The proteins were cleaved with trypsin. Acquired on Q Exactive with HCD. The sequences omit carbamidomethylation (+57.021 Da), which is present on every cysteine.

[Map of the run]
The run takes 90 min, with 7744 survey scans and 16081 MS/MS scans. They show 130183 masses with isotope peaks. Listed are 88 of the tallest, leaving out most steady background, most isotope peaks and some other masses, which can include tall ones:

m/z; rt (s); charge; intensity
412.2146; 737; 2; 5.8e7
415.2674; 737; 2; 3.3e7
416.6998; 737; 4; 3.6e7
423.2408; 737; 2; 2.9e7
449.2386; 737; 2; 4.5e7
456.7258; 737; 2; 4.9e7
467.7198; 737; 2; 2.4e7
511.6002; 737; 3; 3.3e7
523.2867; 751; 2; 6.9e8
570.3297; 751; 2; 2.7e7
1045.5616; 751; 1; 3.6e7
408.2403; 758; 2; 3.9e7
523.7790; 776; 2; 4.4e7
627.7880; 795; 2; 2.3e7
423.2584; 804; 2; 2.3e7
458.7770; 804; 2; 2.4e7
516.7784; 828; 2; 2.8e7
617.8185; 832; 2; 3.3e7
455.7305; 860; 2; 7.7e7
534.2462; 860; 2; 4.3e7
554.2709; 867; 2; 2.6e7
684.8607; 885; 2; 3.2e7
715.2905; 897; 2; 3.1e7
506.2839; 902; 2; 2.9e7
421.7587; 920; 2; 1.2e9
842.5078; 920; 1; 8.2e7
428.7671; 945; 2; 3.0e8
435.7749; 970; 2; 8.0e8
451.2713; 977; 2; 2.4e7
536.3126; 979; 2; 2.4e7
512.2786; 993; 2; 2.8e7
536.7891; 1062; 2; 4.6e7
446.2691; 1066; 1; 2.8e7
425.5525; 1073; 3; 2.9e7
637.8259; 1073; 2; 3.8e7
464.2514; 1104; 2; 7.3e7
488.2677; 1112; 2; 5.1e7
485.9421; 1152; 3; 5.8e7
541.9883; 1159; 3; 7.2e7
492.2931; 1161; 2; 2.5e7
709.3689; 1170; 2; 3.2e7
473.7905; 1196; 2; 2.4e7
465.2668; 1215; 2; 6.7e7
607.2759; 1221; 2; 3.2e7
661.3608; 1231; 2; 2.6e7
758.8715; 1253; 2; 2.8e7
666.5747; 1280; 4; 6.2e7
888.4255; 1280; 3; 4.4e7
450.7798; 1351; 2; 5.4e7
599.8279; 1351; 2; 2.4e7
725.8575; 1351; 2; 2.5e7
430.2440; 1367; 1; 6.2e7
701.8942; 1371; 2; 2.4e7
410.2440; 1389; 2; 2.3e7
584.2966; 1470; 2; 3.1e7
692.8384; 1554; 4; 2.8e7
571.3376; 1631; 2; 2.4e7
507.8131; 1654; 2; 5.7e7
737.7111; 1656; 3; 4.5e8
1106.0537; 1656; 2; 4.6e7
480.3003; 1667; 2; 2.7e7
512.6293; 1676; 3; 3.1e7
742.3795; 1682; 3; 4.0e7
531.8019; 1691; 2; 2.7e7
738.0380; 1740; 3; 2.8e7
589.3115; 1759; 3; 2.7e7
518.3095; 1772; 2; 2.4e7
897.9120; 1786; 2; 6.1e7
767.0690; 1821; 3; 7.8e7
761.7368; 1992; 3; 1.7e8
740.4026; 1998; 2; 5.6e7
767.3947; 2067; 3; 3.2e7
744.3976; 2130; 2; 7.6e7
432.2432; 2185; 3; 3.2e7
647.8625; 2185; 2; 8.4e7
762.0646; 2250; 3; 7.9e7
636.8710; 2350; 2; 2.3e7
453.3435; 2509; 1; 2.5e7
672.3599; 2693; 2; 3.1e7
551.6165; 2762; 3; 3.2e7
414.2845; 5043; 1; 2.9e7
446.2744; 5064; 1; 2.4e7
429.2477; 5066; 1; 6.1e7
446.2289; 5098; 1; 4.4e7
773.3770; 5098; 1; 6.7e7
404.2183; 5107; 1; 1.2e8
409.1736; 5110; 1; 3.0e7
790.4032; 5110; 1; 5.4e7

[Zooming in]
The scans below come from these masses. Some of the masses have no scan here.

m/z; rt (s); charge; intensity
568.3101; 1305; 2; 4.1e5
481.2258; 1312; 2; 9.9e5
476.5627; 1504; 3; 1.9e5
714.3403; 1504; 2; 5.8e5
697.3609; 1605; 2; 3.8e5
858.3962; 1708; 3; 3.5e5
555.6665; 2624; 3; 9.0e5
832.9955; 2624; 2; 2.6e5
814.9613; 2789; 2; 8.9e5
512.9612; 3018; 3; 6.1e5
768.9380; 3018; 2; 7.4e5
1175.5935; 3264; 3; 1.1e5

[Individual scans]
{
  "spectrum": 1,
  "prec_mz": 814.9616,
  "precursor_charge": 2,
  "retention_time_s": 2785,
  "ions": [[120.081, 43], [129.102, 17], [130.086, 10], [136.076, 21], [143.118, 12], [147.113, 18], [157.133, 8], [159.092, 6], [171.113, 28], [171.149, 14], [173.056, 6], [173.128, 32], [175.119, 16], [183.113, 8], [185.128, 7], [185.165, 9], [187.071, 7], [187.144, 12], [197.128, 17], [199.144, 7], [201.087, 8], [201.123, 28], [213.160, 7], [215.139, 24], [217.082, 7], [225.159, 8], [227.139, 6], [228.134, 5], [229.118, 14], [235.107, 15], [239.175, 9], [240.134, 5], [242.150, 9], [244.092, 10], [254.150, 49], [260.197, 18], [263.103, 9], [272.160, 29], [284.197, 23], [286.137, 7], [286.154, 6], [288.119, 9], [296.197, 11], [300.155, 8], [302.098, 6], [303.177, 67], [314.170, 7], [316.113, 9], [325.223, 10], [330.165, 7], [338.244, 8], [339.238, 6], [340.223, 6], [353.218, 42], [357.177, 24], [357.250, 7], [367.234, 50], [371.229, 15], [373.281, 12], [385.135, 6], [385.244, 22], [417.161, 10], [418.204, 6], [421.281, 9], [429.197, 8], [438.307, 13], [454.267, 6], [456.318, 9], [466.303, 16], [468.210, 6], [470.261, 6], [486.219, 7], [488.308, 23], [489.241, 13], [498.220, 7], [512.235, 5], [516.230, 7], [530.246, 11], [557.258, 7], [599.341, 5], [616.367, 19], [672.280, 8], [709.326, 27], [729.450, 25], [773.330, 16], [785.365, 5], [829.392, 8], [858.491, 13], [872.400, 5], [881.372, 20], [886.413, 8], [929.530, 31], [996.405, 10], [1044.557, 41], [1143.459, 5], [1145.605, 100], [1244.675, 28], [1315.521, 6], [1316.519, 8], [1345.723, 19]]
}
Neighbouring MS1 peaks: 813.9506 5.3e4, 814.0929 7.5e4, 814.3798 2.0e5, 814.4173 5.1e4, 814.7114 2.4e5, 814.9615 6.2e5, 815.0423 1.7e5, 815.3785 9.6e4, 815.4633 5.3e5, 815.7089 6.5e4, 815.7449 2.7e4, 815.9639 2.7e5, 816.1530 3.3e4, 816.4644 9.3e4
Annotation:
y1 +K: 147.113
y2 +L: 260.197
y3 +I: 373.281
y4 +D: 488.308
y5 +Q: 616.367
y6 +L: 729.450
y7 +E: 858.491
y8 +A: 929.530
y9 +D: 1044.557
y10 +T: 1145.605
y11 +V: 1244.675
y12 +T: 1345.723
b2 +LG: 171.113
b3 +L: 284.197
b4 +T: 385.244
y1-18: 129.102
y1-17: 130.086
y5-17: 599.341
b4-18: 367.234
b5-18: 466.303
a2: 143.118
a4: 357.250
int GLT-18: 254.150
int GLT: 272.160
int TDA: 288.119
int AEL: 314.170
int DAE: 316.113
int LQD: 357.177
int GLTV: 371.229
int TDAE: 417.161
int DAEL: 429.197
int LQDI: 470.261
int ELQD: 486.219
Candidate sequences:
1. LGLTVTDAELQDILK - 0.99

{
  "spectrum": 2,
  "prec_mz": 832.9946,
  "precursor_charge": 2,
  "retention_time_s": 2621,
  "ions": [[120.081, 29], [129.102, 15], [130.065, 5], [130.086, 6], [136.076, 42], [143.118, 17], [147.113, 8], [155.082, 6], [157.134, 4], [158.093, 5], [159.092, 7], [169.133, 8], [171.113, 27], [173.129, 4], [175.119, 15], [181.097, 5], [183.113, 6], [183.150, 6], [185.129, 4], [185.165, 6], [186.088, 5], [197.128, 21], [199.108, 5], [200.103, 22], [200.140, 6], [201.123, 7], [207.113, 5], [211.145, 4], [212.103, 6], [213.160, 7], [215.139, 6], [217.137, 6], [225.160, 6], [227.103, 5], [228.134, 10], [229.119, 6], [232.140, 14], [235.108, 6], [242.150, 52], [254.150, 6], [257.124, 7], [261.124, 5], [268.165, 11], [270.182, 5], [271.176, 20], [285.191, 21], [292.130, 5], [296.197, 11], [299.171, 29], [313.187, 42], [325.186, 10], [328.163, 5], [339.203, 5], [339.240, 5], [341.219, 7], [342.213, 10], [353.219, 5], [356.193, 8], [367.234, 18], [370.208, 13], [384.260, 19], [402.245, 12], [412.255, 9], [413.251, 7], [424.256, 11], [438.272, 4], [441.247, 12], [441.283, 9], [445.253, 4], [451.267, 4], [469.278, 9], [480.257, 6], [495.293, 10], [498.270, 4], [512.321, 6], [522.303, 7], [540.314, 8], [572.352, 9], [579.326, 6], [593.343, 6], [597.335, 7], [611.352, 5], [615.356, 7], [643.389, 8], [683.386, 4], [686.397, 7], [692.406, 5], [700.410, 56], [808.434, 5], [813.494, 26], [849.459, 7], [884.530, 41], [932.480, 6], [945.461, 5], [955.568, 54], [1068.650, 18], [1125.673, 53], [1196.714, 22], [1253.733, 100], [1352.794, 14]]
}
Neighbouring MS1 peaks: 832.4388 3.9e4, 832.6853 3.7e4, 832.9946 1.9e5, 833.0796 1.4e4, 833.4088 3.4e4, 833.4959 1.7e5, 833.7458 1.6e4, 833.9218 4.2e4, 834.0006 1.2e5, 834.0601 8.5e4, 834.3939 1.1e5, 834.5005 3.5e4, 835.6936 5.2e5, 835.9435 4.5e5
Annotation:
y1 +R: 175.119
y2 +G: 232.140
y4 +GI: 402.245
y6 +GI: 572.352
y7 +A: 643.389
y8 +G: 700.410
y9 +I: 813.494
y10 +A: 884.530
y11 +A: 955.568
y12 +L: 1068.650
y13 +G: 1125.673
y14 +A: 1196.714
y15 +G: 1253.733
y16 +V: 1352.794
b2 +LG: 171.113
b3 +A: 242.150
b4 +A: 313.187
b5 +V: 412.255
b6 +G: 469.278
b7 +A: 540.314
b8 +G: 597.335
y1-17: 158.093
y8-17: 683.386
b6-18: 451.267
b7-18: 522.303
b8-18: 579.326
b9-18: 692.406
a2: 143.118
a4: 285.191
a5: 384.260
a6: 441.283
a7: 512.321
int LA-28: 157.134
int LA: 185.129
int GAG: 186.088
int GAA: 200.103
int AVG: 228.134
int GAAV: 299.171
int GIGI: 341.219
Candidate sequences:
1. LGAAVGAGLAAIGAGIGIGR - 0.99

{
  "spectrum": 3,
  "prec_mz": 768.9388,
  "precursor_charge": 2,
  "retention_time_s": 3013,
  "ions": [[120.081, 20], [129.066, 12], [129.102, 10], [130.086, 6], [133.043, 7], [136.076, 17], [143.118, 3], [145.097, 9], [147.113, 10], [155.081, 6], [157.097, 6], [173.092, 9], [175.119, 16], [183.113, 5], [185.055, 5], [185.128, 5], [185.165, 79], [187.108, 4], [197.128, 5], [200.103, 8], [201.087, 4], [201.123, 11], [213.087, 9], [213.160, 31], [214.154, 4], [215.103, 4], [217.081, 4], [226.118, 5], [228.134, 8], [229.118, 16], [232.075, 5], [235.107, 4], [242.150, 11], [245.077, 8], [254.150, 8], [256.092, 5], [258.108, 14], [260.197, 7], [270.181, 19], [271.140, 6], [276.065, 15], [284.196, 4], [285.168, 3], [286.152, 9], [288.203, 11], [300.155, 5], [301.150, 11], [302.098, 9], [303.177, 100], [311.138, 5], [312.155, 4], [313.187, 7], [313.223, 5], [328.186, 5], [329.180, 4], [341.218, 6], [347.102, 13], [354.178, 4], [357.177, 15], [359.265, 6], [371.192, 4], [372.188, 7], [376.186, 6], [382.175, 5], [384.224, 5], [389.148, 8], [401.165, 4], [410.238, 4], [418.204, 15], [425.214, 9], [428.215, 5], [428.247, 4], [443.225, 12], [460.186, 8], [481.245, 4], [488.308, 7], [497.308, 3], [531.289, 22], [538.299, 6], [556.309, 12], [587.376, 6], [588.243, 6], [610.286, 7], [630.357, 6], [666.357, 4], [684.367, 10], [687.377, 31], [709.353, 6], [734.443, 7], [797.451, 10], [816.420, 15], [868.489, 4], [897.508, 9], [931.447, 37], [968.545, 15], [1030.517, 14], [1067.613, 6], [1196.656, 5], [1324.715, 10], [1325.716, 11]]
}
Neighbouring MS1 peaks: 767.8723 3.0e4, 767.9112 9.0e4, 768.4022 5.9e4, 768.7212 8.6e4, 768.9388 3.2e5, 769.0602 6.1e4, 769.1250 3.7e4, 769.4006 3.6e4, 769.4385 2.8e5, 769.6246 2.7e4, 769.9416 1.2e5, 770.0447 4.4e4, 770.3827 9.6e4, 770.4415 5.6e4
Annotation:
y1 +K: 147.113
y2 +L: 260.197
y3 +V: 359.265
y4 +E: 488.308
y5 +V: 587.376
y6 +F: 734.443
y7 +Y: 897.508
y8 +A: 968.545
y9 +V: 1067.613
y10 +E: 1196.656
y12 +GA: 1324.715
b2 +IV: 213.160
b3 +G: 270.181
b4 +A: 341.218
y1-18: 129.102
y1-17: 130.086
a2: 185.165
a4: 313.223
int VGA: 228.134
int GAE: 258.108
int AEV: 300.155
int VEV: 328.186
int VGAE: 357.177
int AEVA: 371.192
int FVE: 376.186
int AYF: 382.175
int VAYF: 481.245
F immonium: 120.081
Y immonium: 136.076
y12 13C: 1325.716
Candidate sequences:
1. IVGAEVAYFVEVLK - 0.99

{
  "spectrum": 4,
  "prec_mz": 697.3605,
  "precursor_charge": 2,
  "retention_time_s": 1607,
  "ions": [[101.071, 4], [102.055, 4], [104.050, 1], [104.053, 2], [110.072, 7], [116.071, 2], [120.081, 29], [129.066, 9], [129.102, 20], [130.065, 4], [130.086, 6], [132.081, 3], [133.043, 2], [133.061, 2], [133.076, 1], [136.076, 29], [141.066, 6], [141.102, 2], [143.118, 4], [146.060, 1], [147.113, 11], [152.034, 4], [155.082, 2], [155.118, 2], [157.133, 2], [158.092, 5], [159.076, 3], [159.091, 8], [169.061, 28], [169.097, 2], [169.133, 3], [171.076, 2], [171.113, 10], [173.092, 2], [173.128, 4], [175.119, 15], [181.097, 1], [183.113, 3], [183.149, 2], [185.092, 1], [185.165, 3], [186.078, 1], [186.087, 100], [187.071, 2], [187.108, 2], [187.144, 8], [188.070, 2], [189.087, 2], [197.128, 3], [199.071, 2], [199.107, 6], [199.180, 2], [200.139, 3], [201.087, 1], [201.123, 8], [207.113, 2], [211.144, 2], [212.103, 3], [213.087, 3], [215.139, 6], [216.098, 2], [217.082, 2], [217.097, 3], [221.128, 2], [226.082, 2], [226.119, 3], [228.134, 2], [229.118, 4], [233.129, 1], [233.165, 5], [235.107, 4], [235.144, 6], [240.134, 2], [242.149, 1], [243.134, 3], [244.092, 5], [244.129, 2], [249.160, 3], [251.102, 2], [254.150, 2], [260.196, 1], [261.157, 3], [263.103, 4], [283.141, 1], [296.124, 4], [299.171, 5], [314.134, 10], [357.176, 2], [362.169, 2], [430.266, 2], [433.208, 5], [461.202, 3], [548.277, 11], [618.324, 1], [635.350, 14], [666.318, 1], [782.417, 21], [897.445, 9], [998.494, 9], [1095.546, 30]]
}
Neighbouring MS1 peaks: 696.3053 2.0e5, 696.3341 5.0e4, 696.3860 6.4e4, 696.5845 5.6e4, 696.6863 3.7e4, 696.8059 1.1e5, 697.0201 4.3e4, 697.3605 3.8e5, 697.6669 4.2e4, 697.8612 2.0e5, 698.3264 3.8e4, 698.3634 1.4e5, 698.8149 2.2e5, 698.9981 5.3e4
Annotation:
y1 +R: 175.119
y5: 635.350
y6 +F: 782.417
y7 +D: 897.445
y8 +T: 998.494
y9 +P: 1095.546
y9^2+: 548.277
b2 +GQ: 186.087
b3 +I: 299.171
y5-17: 618.324
b2-17: 169.061
a2: 158.092
int PT-28: 171.113
int TV-28: 173.128
int PT-18: 181.097
int TV-18: 183.113
int IP-28: 183.149
int TD-28: 189.087
int TD-18: 199.071
int PT: 199.107
int TV: 201.123
int IP: 211.144
int TD: 217.082
int DF-28: 235.107
int QI: 242.149
int DF: 263.103
int PTD-18: 296.124
int PTD: 314.134
int PYT: 362.169
int PTDF: 461.202
Q immonium: 101.071
F immonium: 120.081
Y immonium: 136.076
Candidate sequences:
1. GQIPTDFPYTVR - 0.99

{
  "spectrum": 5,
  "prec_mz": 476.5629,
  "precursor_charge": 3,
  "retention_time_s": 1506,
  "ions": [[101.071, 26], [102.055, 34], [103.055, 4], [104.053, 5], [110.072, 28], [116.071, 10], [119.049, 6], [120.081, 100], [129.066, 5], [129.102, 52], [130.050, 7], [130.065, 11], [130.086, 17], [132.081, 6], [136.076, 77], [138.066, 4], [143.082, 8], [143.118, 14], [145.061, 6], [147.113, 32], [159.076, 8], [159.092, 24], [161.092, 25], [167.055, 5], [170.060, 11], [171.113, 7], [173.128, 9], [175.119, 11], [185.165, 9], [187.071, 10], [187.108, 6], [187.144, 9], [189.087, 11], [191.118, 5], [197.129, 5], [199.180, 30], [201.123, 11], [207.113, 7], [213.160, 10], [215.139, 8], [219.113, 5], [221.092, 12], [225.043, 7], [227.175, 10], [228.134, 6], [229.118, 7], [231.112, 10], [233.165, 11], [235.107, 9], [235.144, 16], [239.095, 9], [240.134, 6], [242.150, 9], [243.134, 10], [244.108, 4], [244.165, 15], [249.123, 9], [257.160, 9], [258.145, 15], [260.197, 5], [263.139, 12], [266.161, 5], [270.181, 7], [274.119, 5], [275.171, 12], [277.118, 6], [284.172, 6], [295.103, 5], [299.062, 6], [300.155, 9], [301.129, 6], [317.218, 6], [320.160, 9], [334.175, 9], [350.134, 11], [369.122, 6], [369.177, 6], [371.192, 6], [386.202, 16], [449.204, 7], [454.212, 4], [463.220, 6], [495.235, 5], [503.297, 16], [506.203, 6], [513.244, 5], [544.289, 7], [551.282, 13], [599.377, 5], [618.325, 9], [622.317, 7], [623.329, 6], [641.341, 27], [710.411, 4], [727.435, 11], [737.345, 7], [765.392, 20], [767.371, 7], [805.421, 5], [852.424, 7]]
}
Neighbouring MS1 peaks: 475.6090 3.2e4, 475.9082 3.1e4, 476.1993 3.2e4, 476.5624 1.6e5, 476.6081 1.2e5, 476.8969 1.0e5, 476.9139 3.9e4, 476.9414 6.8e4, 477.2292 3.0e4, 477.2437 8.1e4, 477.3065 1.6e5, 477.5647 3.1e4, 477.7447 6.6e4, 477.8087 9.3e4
Annotation:
y1 +K: 147.113
y2 +Q: 275.171
y4 +FE: 551.282
y5 +A: 622.317
y6 +D: 737.345
y6^2+: 369.177
b2 +VY: 263.139
b3 +G: 320.160
b4 +E: 449.204
y1-18: 129.102
y1-17: 130.086
y2-18: 257.160
y2-17: 258.145
y3-18: 386.202
a2: 235.144
int GEL: 300.155
int YGE: 350.134
int YGEL: 463.220
Q immonium: 101.071
E immonium: 102.055
F immonium: 120.081
Y immonium: 136.076
Candidate sequences:
1. VYGELEDAFEQK - 0.99

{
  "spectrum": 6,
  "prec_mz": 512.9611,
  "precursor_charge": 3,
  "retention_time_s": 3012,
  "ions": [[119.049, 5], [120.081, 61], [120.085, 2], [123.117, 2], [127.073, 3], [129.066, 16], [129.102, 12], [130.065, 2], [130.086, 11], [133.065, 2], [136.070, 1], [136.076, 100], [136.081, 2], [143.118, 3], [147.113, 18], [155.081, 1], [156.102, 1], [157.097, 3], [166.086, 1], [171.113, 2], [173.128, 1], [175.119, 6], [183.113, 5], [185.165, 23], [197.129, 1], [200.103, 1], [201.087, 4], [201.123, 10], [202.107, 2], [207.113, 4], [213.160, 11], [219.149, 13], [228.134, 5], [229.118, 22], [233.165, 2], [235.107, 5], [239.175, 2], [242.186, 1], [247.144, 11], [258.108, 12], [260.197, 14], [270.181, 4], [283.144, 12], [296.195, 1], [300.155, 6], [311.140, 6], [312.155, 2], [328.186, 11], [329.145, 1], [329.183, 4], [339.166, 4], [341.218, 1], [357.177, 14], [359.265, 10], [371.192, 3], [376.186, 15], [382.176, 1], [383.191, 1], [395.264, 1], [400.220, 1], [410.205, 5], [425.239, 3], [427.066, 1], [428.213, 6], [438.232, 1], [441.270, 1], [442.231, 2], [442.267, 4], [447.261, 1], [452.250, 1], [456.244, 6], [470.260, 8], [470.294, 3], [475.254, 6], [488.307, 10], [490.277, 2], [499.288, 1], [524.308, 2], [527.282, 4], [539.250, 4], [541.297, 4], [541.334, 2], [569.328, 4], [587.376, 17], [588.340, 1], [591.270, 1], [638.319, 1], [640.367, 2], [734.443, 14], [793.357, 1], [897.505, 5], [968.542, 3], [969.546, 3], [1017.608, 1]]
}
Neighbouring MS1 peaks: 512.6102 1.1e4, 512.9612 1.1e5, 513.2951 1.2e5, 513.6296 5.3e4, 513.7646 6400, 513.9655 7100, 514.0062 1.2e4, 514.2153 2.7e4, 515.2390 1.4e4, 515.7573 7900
Same neutral mass as scan 3, at another charge and at about the same time. Recurring here: scan 3's y1, y2, y3, y4, y5, y6, y7 and y8.
Annotation:
y1 +K: 147.113
y2 +L: 260.197
y3 +V: 359.265
y4 +E: 488.307
y5 +V: 587.376
y6 +F: 734.443
y7 +Y: 897.505
y8 +A: 968.542
b2 +IV: 213.160
b3 +G: 270.181
b4 +A: 341.218
b5 +E: 470.260
b6 +V: 569.328
b7 +A: 640.367
y1-18: 129.102
y1-17: 130.086
y4-18: 470.294
b5-18: 452.250
a2: 185.165
a3: 242.186
a5: 442.267
a6: 541.334
int GA: 129.066
int VA-28: 143.118
int VG: 157.097
int VA: 171.113
int AE: 201.087
int EV-28: 201.123
int AY-28: 207.113
int FV-28: 219.149
int VGA: 228.134
int EV: 229.118
int AY: 235.107
int FV: 247.144
int GAE: 258.108
int YF-28: 283.144
int AEV: 300.155
int YF: 311.140
int VEV: 328.186
int VGAE: 357.177
int AEVA: 371.192
int FVE: 376.186
int AYF: 382.176
int YFV: 410.205
int VEVL: 441.270
int FVEV: 475.254
int YFVE: 539.250
F immonium: 120.081
Y immonium: 136.076
y8 13C: 969.546
Candidate sequences:
1. IVGAEVAYFVEVLK - 0.99

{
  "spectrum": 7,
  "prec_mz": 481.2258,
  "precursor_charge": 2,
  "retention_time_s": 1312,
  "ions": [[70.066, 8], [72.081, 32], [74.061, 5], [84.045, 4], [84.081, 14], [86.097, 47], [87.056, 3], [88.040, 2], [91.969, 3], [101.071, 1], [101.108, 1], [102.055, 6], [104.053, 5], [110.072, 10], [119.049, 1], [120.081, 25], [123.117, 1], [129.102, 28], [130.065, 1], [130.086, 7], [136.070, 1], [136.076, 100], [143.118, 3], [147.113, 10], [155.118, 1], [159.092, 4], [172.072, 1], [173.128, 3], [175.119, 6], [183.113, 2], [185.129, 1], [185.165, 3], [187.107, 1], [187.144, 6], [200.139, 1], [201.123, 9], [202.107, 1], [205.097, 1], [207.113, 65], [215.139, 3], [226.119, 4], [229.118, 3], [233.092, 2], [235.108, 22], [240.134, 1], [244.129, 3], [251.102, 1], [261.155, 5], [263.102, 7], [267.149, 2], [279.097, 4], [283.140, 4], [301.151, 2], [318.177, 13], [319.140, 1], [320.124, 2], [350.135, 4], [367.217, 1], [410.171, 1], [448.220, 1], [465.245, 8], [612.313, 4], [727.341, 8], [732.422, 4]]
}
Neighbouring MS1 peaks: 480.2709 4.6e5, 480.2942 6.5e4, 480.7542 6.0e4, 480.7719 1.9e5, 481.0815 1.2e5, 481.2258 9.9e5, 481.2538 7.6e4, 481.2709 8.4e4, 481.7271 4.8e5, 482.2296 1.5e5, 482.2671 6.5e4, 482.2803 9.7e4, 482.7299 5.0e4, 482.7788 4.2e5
Annotation:
y1 +K: 147.113
y2 +N: 261.155
y3 +G: 318.177
y4 +F: 465.245
y5 +F: 612.313
y6 +D: 727.341
b2 +AY: 235.108
b3 +D: 350.135
y1-18: 129.102
y1-17: 130.086
y2-17: 244.129
y3-17: 301.151
y4-17: 448.220
a2: 207.113
int GN: 172.072
int FG: 205.097
int YD-28: 251.102
int DF: 263.102
int YD: 279.097
int FGN: 319.140
int DFF: 410.171
K-17 immonium: 84.081
N immonium: 87.056
D immonium: 88.040
K immonium: 101.108
F immonium: 120.081
Y immonium: 136.076
Candidate sequences:
1. AYDFFGNK - 0.99

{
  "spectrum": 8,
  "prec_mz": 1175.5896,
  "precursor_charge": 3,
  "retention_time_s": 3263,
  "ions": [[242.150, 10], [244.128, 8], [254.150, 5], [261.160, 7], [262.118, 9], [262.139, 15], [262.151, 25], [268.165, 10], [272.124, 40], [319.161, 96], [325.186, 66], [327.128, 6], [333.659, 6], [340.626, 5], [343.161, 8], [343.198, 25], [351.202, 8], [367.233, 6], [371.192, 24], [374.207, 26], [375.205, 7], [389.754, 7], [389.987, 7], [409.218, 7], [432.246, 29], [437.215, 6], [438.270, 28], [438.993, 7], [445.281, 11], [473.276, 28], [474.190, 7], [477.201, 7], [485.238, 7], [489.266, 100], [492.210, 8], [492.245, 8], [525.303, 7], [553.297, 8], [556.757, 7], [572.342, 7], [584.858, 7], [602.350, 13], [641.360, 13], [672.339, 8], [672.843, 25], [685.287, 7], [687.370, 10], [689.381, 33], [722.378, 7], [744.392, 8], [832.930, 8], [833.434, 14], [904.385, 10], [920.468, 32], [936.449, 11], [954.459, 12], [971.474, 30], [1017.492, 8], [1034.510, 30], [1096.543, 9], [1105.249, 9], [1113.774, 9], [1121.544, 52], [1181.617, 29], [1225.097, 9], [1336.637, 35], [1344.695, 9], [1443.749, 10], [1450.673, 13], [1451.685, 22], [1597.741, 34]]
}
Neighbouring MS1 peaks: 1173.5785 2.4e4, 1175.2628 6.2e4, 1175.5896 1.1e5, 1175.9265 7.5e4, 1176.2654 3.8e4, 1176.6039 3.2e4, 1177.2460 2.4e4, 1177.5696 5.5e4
Annotation:
y2 +DK: 262.139
y3 +G: 319.161
y4 +L: 432.246
y5 +G: 489.266
y6 +L: 602.350
y7 +S: 689.381
y9 +GS: 833.434
y10 +S: 920.468
y11 +N: 1034.510
y12 +S: 1121.544
y14 +SQ: 1336.637
y15 +N: 1450.673
y16 +F: 1597.741
b3 +GIA: 242.150
b4 +T: 343.198
b7 +INA: 641.360
b10 +NSE: 971.474
b12 +PL: 1181.617
b14 +YV: 1443.749
y2-18: 244.128
y11-17: 1017.492
b4-18: 325.186
b5-18: 438.270
b6-17: 553.297
b10-17: 954.459
int IF: 261.160
int FN: 262.118
int VDG: 272.124
int GLGD: 343.161
int VVDG: 371.192
int PLY: 374.207
int IFN: 375.205
int PLYV: 473.276
int PLYVV: 572.342
int PLYVVD: 687.370
y15 13C: 1451.685
Candidate sequences:
1. GIATINANSEPLYVVDGVIFNSQSNSGSSLGLGDK at M+1 - 0.99

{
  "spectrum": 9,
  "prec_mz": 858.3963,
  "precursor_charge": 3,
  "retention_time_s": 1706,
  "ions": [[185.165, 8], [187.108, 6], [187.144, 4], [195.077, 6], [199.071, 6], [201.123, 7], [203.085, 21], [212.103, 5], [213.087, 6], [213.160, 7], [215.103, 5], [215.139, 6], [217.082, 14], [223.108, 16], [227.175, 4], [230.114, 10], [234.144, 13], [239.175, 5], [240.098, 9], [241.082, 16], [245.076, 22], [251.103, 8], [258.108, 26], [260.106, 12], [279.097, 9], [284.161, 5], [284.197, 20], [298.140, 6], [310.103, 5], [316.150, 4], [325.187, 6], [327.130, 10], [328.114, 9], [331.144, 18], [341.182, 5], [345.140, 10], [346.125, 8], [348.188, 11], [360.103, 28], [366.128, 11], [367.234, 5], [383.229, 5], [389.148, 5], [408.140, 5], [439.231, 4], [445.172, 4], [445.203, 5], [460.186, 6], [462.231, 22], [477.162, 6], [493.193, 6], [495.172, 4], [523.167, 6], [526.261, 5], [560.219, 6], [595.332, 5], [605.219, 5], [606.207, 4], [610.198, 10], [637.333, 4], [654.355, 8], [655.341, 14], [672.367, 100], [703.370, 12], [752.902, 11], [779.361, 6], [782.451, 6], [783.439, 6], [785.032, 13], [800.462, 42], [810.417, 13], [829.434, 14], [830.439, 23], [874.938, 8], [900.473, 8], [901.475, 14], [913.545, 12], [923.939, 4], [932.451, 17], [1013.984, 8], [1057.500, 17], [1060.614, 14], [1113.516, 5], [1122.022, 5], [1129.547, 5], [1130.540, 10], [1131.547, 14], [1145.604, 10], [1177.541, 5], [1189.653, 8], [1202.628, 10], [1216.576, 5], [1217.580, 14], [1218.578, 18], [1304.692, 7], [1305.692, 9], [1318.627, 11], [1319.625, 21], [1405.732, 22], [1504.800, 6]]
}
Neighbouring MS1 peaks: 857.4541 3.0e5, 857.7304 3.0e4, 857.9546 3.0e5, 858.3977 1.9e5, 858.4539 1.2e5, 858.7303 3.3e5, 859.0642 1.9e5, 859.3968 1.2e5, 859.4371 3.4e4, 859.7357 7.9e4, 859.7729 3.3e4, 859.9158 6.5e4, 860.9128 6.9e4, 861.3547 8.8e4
Annotation:
y2 +SK: 234.144
y3 +N: 348.188
y4 +N: 462.231
y6 +PI: 672.367
y7 +K: 800.462
y8 +I: 913.545
y9 +F: 1060.614
y10 +E: 1189.653
y10^2+: 595.332
y11 +D: 1304.692
y12 +T: 1405.732
y12^2+: 703.370
y13 +V: 1504.800
y13^2+: 752.902
y14^2+ +D: 810.417
y15^2+ +E: 874.938
y16^2+ +D: 932.451
y17^2+ +Y: 1013.984
y18^2+ +S: 1057.500
y19^2+ +E: 1122.022
b2 +AM: 203.085
b3 +Q: 331.144
b4 +E: 460.186
y4-17: 445.203
y4-17^2+: 223.108
y6-18: 654.355
y6-17: 655.341
y7-18: 782.451
y7-17: 783.439
y16-17^2+: 923.939
y20-17^2+: 1177.541
int DV-28: 187.108
int ES-18: 199.071
int VT: 201.123
int DV: 215.103
int ES: 217.082
int QE-28: 230.114
int QE-18: 240.098
int DE: 245.076
int SY: 251.103
int QE: 258.108
int MQ: 260.106
int YD: 279.097
int DVT-18: 298.140
int DVT: 316.150
int PIN: 325.187
int QES-18: 327.130
int TDE-18: 328.114
int QES: 345.140
int TDE: 346.125
int DED: 360.103
int SYD: 366.128
int MQE: 389.148
int YDE: 408.140
int PINN: 439.231
int TDEF: 493.193
int ESYD: 495.172
int YDED: 523.167
int PINNS: 526.261
y11 13C: 1305.692
Candidate sequences:
1. AMQESYDEDVTDEFIKPINNSK - 0.99
Probable co-eluting peptide: IGILTSGGDAPGMNAAIR/2 at m/z 857.45, with b3 284.197, y8 829.434, y9 900.473, y12 1129.547, y13 1216.576

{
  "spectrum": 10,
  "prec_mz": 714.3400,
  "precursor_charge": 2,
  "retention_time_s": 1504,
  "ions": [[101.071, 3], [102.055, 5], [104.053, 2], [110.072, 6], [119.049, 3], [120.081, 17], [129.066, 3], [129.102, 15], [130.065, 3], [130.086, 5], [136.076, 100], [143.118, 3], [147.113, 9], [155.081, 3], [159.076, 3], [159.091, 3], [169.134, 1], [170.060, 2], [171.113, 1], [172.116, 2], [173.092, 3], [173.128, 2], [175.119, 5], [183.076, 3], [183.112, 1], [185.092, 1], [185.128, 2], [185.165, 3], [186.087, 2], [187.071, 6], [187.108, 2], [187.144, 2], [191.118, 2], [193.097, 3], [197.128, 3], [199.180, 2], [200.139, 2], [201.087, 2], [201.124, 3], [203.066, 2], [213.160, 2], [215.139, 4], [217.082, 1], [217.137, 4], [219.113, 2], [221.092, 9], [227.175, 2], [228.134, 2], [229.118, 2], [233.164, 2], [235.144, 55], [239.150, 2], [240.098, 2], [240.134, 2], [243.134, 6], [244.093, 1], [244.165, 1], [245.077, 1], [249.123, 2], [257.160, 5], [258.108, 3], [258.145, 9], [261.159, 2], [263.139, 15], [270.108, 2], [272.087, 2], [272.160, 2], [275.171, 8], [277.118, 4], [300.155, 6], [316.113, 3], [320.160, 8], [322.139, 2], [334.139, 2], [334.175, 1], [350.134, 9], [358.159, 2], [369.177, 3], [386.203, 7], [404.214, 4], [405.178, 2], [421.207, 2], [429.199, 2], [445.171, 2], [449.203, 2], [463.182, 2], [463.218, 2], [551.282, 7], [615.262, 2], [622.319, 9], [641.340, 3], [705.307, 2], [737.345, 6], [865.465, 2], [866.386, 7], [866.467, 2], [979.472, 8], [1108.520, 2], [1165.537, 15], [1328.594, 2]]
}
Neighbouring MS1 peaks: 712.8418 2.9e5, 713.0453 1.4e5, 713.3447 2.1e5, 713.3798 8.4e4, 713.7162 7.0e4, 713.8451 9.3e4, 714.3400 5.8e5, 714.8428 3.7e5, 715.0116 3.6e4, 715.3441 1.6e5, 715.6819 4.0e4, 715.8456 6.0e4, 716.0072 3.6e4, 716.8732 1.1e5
The same neutral mass as scan 5, at another charge and at about the same time. Shared peaks include that scan's b3, b4, y1, y2, y4, y5, y6 and y6^2+.
Annotation:
y1 +K: 147.113
y2 +Q: 275.171
y3 +E: 404.214
y4 +F: 551.282
y5 +A: 622.319
y6 +D: 737.345
y6^2+: 369.177
y7 +E: 866.386
y8 +L: 979.472
y9 +E: 1108.520
y10 +G: 1165.537
y11 +Y: 1328.594
b2 +VY: 263.139
b3 +G: 320.160
b4 +E: 449.203
y1-18: 129.102
y1-17: 130.086
y2-18: 257.160
y2-17: 258.145
y3-18: 386.203
a2: 235.144
a4: 421.207
int GE-28: 159.076
int GE: 187.071
int AF-28: 191.118
int YG-28: 193.097
int EL-28: 215.139
int ED-28: 217.082
int AF: 219.113
int YG: 221.092
int EQ-18: 240.098
int EL: 243.134
int ED: 245.077
int FE-28: 249.123
int EQ: 258.108
int FE: 277.118
int GEL: 300.155
int EDA: 316.113
int DAF: 334.139
int YGE: 350.134
int LED: 358.159
int FEQ: 405.178
int GELE: 429.199
int EDAF: 463.182
int YGEL: 463.218
Q immonium: 101.071
E immonium: 102.055
F immonium: 120.081
Y immonium: 136.076
Candidate sequences:
1. VYGELEDAFEQK - 0.99

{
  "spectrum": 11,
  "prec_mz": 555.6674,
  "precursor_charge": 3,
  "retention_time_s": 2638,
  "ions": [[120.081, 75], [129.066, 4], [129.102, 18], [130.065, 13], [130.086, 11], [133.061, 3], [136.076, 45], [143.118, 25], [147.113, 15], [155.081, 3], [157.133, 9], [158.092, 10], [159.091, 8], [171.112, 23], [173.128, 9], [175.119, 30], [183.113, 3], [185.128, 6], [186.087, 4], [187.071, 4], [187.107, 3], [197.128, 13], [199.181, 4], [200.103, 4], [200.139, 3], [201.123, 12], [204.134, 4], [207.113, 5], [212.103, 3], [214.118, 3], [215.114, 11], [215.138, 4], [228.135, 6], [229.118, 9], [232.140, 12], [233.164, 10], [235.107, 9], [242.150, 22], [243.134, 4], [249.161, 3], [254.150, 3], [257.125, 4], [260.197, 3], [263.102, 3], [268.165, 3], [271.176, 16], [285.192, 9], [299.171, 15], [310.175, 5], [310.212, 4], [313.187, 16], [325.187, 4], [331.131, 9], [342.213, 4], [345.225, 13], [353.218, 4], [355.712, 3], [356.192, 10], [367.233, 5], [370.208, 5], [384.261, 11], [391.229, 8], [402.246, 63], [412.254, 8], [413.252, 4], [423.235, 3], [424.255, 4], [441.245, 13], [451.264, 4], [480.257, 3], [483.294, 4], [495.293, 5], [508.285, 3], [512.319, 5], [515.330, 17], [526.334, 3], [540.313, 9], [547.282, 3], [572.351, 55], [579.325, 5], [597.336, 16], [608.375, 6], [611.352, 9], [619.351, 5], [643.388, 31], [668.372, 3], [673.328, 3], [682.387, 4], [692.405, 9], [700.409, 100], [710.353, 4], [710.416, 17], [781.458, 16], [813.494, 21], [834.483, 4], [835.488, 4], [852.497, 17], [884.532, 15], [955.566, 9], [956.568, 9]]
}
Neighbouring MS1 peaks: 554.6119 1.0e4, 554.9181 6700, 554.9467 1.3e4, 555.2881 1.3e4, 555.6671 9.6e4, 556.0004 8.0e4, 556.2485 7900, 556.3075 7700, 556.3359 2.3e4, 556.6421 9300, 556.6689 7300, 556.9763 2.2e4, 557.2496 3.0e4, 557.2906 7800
The same neutral mass as scan 2, at another charge and at about the same time. Recurring here: that scan's y2, y4, y6, y7, y8, y9, y10 and y11.
Annotation:
y1 +R: 175.119
y2 +G: 232.140
y3 +I: 345.225
y4 +G: 402.246
y5 +I: 515.330
y6 +G: 572.351
y7 +A: 643.388
y8 +G: 700.409
y9 +I: 813.494
y10 +A: 884.532
y11 +A: 955.566
b2 +LG: 171.112
b3 +A: 242.150
b4 +A: 313.187
b5 +V: 412.254
b7 +GA: 540.313
b8 +G: 597.336
b9 +L: 710.416
b10 +A: 781.458
b11 +A: 852.497
y1-17: 158.092
y2-17: 215.114
b6-18: 451.264
b8-18: 579.325
b9-18: 692.405
b11-18: 834.483
a2: 143.118
a4: 285.192
a5: 384.261
a7: 512.319
int GA: 129.066
int LA-28: 157.133
int LA: 185.128
int GAG: 186.087
int GAA: 200.103
int AVG: 228.135
int GAAV: 299.171
b11-18 13C: 835.488
y11 13C: 956.568
Candidate sequences:
1. LGAAVGAGLAAIGAGIGIGR - 0.99

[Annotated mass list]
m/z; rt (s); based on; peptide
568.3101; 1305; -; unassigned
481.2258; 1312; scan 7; AYDFFGNK
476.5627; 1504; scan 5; VYGELEDAFEQK
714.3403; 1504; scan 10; VYGELEDAFEQK
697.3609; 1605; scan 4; GQIPTDFPYTVR
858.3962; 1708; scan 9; AMQESYDEDVTDEFIKPINNSK
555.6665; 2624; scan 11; LGAAVGAGLAAIGAGIGIGR
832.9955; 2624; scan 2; LGAAVGAGLAAIGAGIGIGR
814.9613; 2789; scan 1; LGLTVTDAELQDILK
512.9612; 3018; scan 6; IVGAEVAYFVEVLK
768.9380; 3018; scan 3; IVGAEVAYFVEVLK
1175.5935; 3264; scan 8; GIATINANSEPLYVVDGVIFNSQSNSGSSLGLGDK at M+1